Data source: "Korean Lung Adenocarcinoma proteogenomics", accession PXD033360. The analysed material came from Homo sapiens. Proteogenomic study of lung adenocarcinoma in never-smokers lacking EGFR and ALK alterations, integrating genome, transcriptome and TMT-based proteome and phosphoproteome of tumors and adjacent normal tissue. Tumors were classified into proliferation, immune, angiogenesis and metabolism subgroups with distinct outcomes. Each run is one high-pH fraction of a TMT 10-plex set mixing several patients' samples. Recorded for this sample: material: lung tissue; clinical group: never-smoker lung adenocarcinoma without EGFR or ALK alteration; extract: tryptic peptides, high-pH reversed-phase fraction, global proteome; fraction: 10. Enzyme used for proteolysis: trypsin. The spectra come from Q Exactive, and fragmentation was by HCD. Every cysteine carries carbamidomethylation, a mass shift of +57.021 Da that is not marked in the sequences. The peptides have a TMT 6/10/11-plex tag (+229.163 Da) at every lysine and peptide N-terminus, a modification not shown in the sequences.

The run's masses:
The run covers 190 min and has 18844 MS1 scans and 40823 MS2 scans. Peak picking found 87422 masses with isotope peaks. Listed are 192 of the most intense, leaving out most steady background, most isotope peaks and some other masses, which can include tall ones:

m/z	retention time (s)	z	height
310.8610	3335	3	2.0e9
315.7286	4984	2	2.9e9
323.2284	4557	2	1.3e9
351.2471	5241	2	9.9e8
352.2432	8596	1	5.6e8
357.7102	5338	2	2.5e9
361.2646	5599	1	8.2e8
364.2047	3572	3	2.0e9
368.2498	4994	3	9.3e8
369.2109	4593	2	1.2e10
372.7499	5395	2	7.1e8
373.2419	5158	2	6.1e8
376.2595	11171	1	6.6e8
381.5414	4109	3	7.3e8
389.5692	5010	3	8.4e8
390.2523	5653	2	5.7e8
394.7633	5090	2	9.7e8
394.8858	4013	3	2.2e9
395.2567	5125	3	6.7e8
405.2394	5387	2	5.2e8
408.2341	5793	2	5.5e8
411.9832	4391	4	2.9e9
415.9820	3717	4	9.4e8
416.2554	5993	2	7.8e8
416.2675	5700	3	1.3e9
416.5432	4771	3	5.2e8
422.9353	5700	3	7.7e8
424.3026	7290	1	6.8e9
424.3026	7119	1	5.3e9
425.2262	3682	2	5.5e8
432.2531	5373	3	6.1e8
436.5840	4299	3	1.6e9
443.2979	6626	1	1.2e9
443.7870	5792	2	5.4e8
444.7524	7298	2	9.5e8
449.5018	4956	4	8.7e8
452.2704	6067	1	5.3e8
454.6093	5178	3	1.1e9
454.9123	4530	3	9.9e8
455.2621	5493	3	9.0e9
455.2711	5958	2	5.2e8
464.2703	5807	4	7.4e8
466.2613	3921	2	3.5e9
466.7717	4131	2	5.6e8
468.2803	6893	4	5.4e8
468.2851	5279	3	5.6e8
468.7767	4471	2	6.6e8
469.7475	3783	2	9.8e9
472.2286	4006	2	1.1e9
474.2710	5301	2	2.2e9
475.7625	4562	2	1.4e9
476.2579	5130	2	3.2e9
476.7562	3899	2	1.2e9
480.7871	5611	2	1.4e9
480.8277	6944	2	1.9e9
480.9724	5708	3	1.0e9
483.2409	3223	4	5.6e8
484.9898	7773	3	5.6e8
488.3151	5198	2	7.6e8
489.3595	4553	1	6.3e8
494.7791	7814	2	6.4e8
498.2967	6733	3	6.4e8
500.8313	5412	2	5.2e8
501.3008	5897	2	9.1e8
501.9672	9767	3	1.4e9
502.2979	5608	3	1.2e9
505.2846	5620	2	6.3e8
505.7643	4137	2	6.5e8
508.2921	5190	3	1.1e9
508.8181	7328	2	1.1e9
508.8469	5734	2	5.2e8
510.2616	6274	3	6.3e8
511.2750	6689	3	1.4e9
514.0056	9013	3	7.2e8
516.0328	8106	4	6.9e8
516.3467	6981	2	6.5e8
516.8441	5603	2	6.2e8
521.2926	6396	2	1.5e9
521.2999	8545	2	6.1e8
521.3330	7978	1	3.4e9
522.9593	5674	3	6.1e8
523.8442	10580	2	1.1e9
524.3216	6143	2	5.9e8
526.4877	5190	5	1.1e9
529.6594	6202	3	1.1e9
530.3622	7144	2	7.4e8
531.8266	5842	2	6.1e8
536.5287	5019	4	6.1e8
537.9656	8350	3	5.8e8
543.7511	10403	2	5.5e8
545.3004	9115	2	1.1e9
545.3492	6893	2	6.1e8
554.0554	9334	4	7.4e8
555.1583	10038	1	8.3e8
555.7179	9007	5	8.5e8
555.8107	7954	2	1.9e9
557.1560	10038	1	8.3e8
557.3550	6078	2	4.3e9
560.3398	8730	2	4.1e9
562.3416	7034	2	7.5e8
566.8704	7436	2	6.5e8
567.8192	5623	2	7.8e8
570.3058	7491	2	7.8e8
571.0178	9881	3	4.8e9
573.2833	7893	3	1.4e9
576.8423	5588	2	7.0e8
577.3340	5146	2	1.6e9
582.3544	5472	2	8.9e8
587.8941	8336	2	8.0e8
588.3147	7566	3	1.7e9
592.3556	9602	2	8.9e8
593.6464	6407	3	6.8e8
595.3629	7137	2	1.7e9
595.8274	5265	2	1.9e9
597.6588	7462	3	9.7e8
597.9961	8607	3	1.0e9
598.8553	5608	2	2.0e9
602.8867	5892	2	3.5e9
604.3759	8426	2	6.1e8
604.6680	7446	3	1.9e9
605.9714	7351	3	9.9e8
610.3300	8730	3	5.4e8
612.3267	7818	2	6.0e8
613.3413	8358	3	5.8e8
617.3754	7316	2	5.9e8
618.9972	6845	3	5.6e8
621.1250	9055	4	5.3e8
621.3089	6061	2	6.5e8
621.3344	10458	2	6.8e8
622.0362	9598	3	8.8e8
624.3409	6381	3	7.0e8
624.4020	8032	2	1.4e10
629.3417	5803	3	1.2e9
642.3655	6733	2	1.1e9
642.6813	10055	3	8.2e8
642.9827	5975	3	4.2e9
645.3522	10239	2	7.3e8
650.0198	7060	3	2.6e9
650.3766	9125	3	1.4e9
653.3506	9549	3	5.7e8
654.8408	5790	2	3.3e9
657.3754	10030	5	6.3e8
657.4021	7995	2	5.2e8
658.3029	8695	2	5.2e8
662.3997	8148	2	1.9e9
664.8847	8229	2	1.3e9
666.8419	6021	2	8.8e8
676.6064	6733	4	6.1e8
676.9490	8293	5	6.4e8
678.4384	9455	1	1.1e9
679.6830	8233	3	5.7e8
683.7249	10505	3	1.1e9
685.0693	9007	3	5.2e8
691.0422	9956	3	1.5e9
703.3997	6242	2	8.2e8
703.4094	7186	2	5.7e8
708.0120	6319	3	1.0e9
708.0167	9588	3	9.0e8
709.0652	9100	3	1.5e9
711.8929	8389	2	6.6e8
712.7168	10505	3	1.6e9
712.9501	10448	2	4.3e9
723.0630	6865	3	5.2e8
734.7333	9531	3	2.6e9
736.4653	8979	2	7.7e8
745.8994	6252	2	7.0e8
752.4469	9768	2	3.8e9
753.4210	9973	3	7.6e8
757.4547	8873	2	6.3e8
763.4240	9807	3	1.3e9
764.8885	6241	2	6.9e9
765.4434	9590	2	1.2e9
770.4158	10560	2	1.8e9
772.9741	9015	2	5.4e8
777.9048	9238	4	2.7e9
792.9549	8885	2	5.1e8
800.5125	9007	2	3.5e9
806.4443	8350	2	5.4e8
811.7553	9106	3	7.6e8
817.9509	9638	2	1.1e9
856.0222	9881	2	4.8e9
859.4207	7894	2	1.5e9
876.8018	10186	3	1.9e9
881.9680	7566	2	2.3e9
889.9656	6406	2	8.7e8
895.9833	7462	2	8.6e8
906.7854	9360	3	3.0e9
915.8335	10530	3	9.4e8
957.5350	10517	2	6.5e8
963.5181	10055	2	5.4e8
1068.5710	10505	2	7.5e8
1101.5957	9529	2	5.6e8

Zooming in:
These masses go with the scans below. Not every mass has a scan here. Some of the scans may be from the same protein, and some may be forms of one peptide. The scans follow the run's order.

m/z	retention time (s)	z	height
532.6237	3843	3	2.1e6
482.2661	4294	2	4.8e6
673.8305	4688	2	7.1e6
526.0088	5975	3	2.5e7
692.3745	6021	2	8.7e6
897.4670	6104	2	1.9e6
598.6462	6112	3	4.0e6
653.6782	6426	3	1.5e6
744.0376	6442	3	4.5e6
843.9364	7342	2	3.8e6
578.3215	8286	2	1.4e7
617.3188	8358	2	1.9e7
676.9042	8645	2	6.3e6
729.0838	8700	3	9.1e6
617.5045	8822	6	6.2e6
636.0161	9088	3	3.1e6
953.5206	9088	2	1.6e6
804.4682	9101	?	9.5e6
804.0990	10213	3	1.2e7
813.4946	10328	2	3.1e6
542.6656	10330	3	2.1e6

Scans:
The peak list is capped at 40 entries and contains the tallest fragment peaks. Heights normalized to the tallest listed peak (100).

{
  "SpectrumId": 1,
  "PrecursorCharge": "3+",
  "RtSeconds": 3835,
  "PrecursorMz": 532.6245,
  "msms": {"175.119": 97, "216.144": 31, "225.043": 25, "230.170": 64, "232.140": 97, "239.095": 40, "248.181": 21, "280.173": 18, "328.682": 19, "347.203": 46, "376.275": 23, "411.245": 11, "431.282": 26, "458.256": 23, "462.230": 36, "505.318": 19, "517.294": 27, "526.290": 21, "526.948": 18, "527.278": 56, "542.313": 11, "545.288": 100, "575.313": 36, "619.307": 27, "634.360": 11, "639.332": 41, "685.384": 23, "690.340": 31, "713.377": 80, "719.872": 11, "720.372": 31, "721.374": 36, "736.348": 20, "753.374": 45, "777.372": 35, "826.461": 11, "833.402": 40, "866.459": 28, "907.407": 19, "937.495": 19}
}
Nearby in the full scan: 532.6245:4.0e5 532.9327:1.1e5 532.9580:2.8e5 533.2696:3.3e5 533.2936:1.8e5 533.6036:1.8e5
Top hit: NGGSPALNNNPRR (confidence 99%)
Identified fragments: 175.119 y1 | 542.313 y4 | 328.682 y5(2+) | 526.290 y9(2+) | 458.256 b3 | 545.288 b4 | 713.377 b6 | 826.461 b7 | 411.245 y3-NH3 | 639.332 y5-NH3 | 753.374 y6-NH3 | 866.459 y7-NH3 | 937.495 y8-NH3 | 527.278 b4-H2O | 517.294 a4 | 685.384 a6 | 526.948 precursor-NH3(3+) | 230.170 tag ion

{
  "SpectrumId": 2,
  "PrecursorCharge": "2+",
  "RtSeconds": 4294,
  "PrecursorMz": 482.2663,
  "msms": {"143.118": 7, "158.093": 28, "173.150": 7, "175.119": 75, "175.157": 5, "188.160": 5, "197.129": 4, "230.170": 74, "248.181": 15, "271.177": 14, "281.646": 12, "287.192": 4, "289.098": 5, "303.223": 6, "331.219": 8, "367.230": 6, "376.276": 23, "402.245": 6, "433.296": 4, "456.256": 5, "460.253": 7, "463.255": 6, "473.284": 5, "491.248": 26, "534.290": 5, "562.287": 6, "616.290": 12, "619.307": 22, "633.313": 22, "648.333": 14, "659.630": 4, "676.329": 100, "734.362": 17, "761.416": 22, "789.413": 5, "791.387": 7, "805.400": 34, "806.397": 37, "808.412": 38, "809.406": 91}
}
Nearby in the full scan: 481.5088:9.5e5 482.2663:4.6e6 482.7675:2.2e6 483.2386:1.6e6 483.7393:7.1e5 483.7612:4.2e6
Top hit: TCAGGIR (confidence 90%); alternatively TCAGGLR (confidence 10%)
Identified fragments, assuming the first: 175.119 y1 | 402.245 y4 | 473.284 y5 | 633.313 y6 | 331.219 b1 | 491.248 b2 | 562.287 b3 | 619.307 b4 | 676.329 b5 | 789.413 b6 | 158.093 y1-NH3 | 271.177 y2-NH3 | 456.256 y5-NH3 | 616.290 y6-NH3 | 303.223 a1 | 463.255 a2 | 534.290 a3 | 648.333 a5 | 761.416 a6 | 289.098 CAG internal | 230.170 tag ion

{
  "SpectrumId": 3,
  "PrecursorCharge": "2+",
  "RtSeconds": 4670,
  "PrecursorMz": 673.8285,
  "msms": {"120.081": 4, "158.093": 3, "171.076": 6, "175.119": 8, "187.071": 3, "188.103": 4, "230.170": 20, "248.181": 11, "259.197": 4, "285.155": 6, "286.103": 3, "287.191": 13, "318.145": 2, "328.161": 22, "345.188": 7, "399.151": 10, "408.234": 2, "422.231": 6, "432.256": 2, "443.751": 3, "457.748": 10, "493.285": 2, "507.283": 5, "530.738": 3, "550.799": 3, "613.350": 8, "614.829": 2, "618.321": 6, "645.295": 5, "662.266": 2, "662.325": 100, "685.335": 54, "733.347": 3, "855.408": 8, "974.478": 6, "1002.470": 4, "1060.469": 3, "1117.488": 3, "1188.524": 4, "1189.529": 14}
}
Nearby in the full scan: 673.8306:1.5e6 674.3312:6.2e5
Top hit: no reliable match

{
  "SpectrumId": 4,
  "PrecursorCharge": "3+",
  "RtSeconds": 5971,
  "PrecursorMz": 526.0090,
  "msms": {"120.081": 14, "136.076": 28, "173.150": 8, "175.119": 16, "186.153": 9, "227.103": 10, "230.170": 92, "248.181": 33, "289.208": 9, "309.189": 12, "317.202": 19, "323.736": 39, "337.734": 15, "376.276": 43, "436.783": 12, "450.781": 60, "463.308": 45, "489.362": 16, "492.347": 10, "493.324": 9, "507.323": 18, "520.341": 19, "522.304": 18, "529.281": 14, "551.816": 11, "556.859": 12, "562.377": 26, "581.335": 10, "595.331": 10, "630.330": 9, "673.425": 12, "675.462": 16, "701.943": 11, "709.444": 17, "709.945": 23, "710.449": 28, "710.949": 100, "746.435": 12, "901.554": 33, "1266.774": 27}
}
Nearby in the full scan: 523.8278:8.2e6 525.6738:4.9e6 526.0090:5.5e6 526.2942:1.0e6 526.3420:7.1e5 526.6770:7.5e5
Top hit: KSPESLVK picked at isotope +1 (confidence 30%); alternatively KSPELSVK picked at isotope +1 (confidence 5%); alternatively none of these (confidence 65%)
Identified fragments, assuming the first: 376.276 y1 | 675.462 y4 | 901.554 y6 | 337.734 b2(2+) | 450.781 b4(2+) | 230.170 tag ion

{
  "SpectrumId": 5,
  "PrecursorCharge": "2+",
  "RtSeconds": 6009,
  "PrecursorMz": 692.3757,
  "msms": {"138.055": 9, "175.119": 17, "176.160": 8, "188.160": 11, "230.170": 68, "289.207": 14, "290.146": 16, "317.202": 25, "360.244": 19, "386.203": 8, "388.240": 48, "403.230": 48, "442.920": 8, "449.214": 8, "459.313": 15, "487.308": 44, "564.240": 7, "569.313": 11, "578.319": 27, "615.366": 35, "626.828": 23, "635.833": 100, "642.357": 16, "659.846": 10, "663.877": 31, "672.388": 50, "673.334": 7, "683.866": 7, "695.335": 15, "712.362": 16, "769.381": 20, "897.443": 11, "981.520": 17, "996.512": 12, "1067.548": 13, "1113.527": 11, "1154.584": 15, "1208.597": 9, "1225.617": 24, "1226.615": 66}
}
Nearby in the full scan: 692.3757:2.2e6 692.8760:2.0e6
Top hit: none found

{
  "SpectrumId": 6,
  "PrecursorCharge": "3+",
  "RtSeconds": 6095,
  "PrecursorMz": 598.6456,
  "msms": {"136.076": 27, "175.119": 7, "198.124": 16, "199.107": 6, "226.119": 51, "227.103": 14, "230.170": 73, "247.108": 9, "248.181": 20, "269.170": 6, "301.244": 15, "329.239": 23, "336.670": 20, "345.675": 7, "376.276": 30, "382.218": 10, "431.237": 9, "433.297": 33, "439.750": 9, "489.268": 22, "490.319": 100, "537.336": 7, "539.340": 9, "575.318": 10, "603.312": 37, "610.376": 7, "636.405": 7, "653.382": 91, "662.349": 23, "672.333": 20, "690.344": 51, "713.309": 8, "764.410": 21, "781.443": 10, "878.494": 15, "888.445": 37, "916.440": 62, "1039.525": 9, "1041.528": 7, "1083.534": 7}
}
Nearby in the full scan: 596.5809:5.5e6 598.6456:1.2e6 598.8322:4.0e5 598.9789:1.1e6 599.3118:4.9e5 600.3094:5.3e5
Top hit: VCNSPEPQYGGK (confidence 99%)
Identified fragments: 376.276 y1 | 433.297 y2 | 490.319 y3 | 653.382 y4 | 781.443 y5 | 878.494 y6 | 439.750 y6(2+) | 329.239 b1 | 489.268 b2 | 603.312 b3 | 690.344 b4 | 916.440 b6 | 764.410 y5-NH3 | 431.237 y6-NH3(2+) | 672.333 b4-H2O | 301.244 a1 | 575.318 a3 | 662.349 a4 | 888.445 a6 | 198.124 PQ-CO internal | 199.107 PE-CO internal | 226.119 PQ internal | 227.103 PE internal | 136.076 immonium Y | 230.170 tag ion

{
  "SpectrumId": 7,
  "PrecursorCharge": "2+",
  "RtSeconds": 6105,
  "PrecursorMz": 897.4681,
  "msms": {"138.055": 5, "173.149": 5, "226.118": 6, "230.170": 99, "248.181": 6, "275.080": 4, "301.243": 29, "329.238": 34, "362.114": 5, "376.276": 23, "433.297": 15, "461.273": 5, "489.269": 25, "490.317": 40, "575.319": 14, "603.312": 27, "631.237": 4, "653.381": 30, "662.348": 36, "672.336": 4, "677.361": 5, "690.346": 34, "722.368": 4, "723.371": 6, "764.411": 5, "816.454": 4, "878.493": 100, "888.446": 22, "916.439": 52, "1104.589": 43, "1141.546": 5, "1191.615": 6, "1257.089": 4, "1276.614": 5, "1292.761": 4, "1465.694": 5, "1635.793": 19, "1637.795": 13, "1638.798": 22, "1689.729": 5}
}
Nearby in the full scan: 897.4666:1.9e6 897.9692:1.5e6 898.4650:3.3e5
The same neutral mass as scan 6, in a different charge state and at about the same time. Recurring here: scan 6's b3, b4, b6, y1, y2, y3, y4 and y6.
Top hit: VCNSPEPQYGGK (confidence 99%)
Identified fragments: 376.276 y1 | 433.297 y2 | 490.317 y3 | 653.381 y4 | 878.493 y6 | 1104.589 y8 | 1191.615 y9 | 1465.694 y11 | 329.238 b1 | 489.269 b2 | 603.312 b3 | 690.346 b4 | 916.439 b6 | 1141.546 b8 | 764.411 y5-NH3 | 672.336 b4-H2O | 301.243 a1 | 461.273 a2 | 575.319 a3 | 662.348 a4 | 888.446 a6 | 226.118 PQ internal | 275.080 CN internal | 362.114 CNS internal | 230.170 tag ion

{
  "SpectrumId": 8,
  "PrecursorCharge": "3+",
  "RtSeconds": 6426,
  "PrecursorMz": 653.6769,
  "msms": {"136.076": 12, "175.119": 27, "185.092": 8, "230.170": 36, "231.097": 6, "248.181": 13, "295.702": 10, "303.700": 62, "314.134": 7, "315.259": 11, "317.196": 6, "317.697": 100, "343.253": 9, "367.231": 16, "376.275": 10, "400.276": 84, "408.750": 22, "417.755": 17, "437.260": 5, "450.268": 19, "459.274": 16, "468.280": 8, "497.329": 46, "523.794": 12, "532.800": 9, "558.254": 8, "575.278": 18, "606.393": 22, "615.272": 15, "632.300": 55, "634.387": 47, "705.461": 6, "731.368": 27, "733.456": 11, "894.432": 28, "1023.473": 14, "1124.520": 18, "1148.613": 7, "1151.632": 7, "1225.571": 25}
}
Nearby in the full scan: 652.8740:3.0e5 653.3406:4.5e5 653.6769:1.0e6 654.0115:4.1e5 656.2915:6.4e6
Top hit: LGPHVTTEYVGPSSER picked at isotope +1 (confidence 99%)
Identified fragments: 175.119 y1 | 575.278 y5 | 632.300 y6 | 731.368 y7 | 894.432 y8 | 1023.473 y9 | 1124.520 y10 | 1225.571 y11 | 343.253 b1 | 400.276 b2 | 497.329 b3 | 634.387 b4 | 317.697 b4(2+) | 733.456 b5 | 367.231 b5(2+) | 417.755 b6(2+) | 468.280 b7(2+) | 532.800 b8(2+) | 558.254 y5-NH3 | 615.272 y6-NH3 | 408.750 b6-H2O(2+) | 459.274 b7-H2O(2+) | 523.794 b8-H2O(2+) | 315.259 a1 | 606.393 a4 | 705.461 a5 | 185.092 PS internal | 231.097 TE internal | 136.076 immonium Y | 230.170 tag ion

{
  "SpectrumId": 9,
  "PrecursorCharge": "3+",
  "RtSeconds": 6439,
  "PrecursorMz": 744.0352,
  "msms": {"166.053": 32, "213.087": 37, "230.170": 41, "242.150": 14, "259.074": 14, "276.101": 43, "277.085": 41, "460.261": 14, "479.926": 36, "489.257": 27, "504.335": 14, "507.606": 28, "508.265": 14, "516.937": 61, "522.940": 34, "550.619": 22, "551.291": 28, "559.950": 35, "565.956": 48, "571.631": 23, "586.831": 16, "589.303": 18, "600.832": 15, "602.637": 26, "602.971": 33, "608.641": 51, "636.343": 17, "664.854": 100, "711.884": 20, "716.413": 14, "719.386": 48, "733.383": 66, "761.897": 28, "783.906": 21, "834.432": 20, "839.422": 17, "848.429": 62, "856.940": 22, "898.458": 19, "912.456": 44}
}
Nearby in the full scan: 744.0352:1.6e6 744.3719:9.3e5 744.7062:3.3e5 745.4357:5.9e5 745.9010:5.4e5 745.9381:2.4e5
Top hit: no reliable match

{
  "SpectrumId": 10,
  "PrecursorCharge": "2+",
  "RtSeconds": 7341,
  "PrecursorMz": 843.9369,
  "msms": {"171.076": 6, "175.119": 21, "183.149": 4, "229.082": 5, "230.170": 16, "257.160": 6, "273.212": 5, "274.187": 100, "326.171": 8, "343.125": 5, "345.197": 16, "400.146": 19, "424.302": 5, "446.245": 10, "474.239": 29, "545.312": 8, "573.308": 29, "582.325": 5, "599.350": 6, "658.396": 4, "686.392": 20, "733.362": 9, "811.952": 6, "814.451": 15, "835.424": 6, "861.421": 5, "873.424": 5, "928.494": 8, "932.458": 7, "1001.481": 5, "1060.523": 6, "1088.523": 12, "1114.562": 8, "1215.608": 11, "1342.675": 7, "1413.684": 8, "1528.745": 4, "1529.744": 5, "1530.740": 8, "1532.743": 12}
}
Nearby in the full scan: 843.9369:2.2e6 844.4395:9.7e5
Top hit: DEVIQNCPIDVR (confidence 99%)
Identified fragments: 175.119 y1 | 274.187 y2 | 599.350 y5 | 873.424 y7 | 1001.481 y8 | 1114.562 y9 | 1342.675 y11 | 345.197 b1 | 474.239 b2 | 573.308 b3 | 686.392 b4 | 814.451 b5 | 928.494 b6 | 1088.523 b7 | 1413.684 b10 | 257.160 y2-NH3 | 582.325 y5-NH3 | 446.245 a2 | 545.312 a3 | 658.396 a4 | 1060.523 a7 | 835.424 precursor-NH3(2+) | 326.171 PID internal | 230.170 tag ion

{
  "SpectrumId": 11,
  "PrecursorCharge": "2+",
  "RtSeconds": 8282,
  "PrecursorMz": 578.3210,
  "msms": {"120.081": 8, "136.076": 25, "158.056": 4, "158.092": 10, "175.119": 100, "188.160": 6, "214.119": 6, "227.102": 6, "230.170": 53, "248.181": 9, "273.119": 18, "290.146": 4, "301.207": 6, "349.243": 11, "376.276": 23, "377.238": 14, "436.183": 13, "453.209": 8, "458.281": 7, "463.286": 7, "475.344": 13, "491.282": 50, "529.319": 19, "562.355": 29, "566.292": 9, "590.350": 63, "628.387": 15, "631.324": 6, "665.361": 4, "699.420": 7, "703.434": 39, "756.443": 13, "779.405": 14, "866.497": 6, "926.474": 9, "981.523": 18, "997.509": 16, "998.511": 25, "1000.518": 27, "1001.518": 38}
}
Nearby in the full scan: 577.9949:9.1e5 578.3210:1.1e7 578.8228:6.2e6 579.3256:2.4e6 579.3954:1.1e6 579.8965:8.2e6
Top hit: FNVLYDR (confidence 99%)
Identified fragments: 175.119 y1 | 290.146 y2 | 453.209 y3 | 566.292 y4 | 665.361 y5 | 779.405 y6 | 377.238 b1 | 491.282 b2 | 590.350 b3 | 703.434 b4 | 866.497 b5 | 981.523 b6 | 158.092 y1-NH3 | 273.119 y2-NH3 | 436.183 y3-NH3 | 349.243 a1 | 463.286 a2 | 562.355 a3 | 214.119 NV internal | 120.081 immonium F | 136.076 immonium Y | 230.170 tag ion

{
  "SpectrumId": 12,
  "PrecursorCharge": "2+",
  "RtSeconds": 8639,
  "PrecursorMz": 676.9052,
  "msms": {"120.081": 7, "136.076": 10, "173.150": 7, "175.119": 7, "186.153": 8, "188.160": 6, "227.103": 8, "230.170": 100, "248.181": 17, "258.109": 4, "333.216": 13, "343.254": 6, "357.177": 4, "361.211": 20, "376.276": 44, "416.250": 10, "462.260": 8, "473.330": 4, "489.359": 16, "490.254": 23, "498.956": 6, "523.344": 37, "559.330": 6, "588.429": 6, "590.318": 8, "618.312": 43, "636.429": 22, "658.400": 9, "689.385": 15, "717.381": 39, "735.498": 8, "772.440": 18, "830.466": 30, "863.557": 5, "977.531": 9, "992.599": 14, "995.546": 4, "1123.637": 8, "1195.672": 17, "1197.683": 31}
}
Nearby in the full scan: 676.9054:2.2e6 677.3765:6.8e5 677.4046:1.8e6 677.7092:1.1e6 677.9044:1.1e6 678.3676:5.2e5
Top hit: MEQVIFK (confidence 99%)
Identified fragments: 376.276 y1 | 523.344 y2 | 636.429 y3 | 735.498 y4 | 863.557 y5 | 992.599 y6 | 361.211 b1 | 490.254 b2 | 618.312 b3 | 717.381 b4 | 830.466 b5 | 977.531 b6 | 333.216 a1 | 462.260 a2 | 590.318 a3 | 689.385 a4 | 258.109 EQ internal | 357.177 EQV internal | 120.081 immonium F | 230.170 tag ion

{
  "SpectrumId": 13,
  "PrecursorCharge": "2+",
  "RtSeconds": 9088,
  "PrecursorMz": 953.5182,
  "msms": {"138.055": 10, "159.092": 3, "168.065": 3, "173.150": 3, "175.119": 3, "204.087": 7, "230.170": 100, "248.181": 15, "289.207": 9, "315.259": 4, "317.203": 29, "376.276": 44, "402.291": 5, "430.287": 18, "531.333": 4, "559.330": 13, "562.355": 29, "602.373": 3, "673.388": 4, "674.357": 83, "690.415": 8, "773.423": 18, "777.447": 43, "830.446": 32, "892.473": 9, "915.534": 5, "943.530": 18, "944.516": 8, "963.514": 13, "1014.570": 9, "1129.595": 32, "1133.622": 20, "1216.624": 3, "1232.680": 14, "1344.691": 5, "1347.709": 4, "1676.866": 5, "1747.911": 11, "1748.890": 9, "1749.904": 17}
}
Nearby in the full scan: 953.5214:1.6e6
Top hit: SLEDVGLADSQWK (confidence 99%)
Identified fragments: 376.276 y1 | 562.355 y2 | 690.415 y3 | 777.447 y4 | 892.473 y5 | 963.514 y6 | 1133.622 y8 | 1232.680 y9 | 1347.709 y10 | 317.203 b1 | 430.287 b2 | 559.330 b3 | 674.357 b4 | 773.423 b5 | 830.446 b6 | 943.530 b7 | 1014.570 b8 | 1129.595 b9 | 1216.624 b10 | 1344.691 b11 | 673.388 y3-NH3 | 289.207 a1 | 402.291 a2 | 531.333 a3 | 915.534 a7 | 944.516 precursor-H2O(2+) | 159.092 immonium W | 230.170 tag ion

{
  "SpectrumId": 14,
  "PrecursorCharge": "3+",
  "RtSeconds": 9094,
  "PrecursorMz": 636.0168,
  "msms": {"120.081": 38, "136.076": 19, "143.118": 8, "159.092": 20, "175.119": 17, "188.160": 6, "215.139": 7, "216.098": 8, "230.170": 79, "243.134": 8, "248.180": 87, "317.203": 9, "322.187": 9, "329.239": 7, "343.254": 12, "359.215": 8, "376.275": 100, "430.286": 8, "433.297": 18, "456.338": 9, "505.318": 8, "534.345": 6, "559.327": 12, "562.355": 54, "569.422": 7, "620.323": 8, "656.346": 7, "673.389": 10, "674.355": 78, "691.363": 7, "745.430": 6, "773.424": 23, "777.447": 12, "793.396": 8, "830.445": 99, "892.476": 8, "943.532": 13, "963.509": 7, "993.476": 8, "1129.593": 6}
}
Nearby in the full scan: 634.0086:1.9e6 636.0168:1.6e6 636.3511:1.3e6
Same neutral mass as scan 13, in a different charge state and at about the same time. Shared peaks include scan 13's b6, b7, b9, y1, y2, y4, y5 and y6.
Top hit: SLEDVGLADSQWK (confidence 99%)
Identified fragments: 376.275 y1 | 562.355 y2 | 777.447 y4 | 892.476 y5 | 963.509 y6 | 317.203 b1 | 430.286 b2 | 559.327 b3 | 674.355 b4 | 773.424 b5 | 830.445 b6 | 943.532 b7 | 1129.593 b9 | 673.389 y3-NH3 | 656.346 b4-H2O | 745.430 a5 | 215.139 LE-CO internal | 216.098 SQ internal | 243.134 LE internal | 159.092 immonium W | 230.170 tag ion

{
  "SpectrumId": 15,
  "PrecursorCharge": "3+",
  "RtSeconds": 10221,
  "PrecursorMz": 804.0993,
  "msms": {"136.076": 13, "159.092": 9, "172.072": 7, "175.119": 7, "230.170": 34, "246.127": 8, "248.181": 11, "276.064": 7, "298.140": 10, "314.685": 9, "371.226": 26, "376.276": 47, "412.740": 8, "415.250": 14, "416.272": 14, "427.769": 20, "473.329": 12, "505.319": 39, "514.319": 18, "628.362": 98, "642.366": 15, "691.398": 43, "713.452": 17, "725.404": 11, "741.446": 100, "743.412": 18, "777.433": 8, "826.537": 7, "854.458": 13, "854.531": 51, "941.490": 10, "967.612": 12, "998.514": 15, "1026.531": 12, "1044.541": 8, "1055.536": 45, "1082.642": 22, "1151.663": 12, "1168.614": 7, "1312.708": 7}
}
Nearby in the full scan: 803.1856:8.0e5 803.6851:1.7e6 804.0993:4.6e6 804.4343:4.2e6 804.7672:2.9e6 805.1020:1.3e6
Top hit: GAGVNLILDCIGGSYWEK (confidence 99%)
Identified fragments: 376.276 y1 | 505.319 y2 | 691.398 y3 | 854.458 y4 | 941.490 y5 | 998.514 y6 | 1055.536 y7 | 1168.614 y8 | 415.250 b3 | 514.319 b4 | 628.362 b5 | 741.446 b6 | 854.531 b7 | 967.612 b8 | 1082.642 b9 | 713.452 a6 | 826.537 a7 | 276.064 DC internal | 136.076 immonium Y | 159.092 immonium W | 230.170 tag ion

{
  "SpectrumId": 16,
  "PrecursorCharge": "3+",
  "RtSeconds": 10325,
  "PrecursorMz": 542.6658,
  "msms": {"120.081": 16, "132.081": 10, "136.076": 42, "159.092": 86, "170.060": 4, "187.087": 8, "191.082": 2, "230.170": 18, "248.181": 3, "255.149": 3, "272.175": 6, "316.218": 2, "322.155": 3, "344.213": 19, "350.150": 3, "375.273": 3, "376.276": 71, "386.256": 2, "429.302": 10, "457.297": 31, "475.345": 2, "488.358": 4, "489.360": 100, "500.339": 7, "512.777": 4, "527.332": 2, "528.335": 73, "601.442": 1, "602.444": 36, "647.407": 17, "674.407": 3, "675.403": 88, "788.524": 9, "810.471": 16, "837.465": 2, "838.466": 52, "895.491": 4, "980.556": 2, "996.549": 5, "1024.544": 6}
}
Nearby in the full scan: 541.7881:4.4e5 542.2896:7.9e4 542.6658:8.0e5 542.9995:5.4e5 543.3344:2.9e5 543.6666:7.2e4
Top hit: NLAFYWILK (confidence 99%)
Identified fragments: 376.276 y1 | 489.360 y2 | 602.444 y3 | 788.524 y4 | 344.213 b1 | 457.297 b2 | 528.335 b3 | 675.403 b4 | 838.466 b5 | 1024.544 b6 | 386.256 y4-NH3(2+) | 316.218 a1 | 429.302 a2 | 500.339 a3 | 647.407 a4 | 810.471 a5 | 996.549 a6 | 322.155 YW-CO internal | 350.150 YW internal | 120.081 immonium F | 136.076 immonium Y | 159.092 immonium W | 230.170 tag ion

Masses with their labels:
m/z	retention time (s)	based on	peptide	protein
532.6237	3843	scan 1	NGGSPALNNNPRR	PLPP3
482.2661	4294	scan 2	TCAGGIR	THBS2 (or a close relative)
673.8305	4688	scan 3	unassigned	-
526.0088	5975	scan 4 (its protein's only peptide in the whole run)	KSPESLVK picked at isotope +1 (only a guess)	NOS2, if the peptide is right (rests on one peptide)
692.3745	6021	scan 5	unassigned	-
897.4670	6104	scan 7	VCNSPEPQYGGK	THBS2
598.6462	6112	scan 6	VCNSPEPQYGGK	THBS2
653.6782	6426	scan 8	LGPHVTTEYVGPSSER picked at isotope +1	THBS2
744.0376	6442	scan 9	unassigned	-
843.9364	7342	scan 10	DEVIQNCPIDVR	ACTR3 (or a close relative)
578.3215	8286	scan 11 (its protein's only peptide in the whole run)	FNVLYDR	COPS6 (rests on one peptide)
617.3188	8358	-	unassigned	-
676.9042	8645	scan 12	MEQVIFK	ACTR3
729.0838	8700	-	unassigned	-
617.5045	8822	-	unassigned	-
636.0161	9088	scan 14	SLEDVGLADSQWK	THBS2
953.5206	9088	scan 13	SLEDVGLADSQWK	THBS2
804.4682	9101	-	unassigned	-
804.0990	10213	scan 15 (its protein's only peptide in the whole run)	GAGVNLILDCIGGSYWEK	TP53I3 (rests on one peptide)
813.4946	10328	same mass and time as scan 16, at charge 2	NLAFYWILK	SCPEP1
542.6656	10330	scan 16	NLAFYWILK	SCPEP1

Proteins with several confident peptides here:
- Scans 2, 6, 7, 8, 13 and 14: 4 peptides of Thrombospondin-2 (THBS2, P35442). These scans cover residues 138-150, 246-261, 509-515 and 520-531 of its 1172 residues. 1 of the peptides could also come from a close relative.
- Scans 10 and 12: 2 peptides of Actin-related protein 3 (ACTR3, P61158). These scans cover residues 93-99 and 301-312 of its 418 residues. 1 of the peptides could also come from a close relative.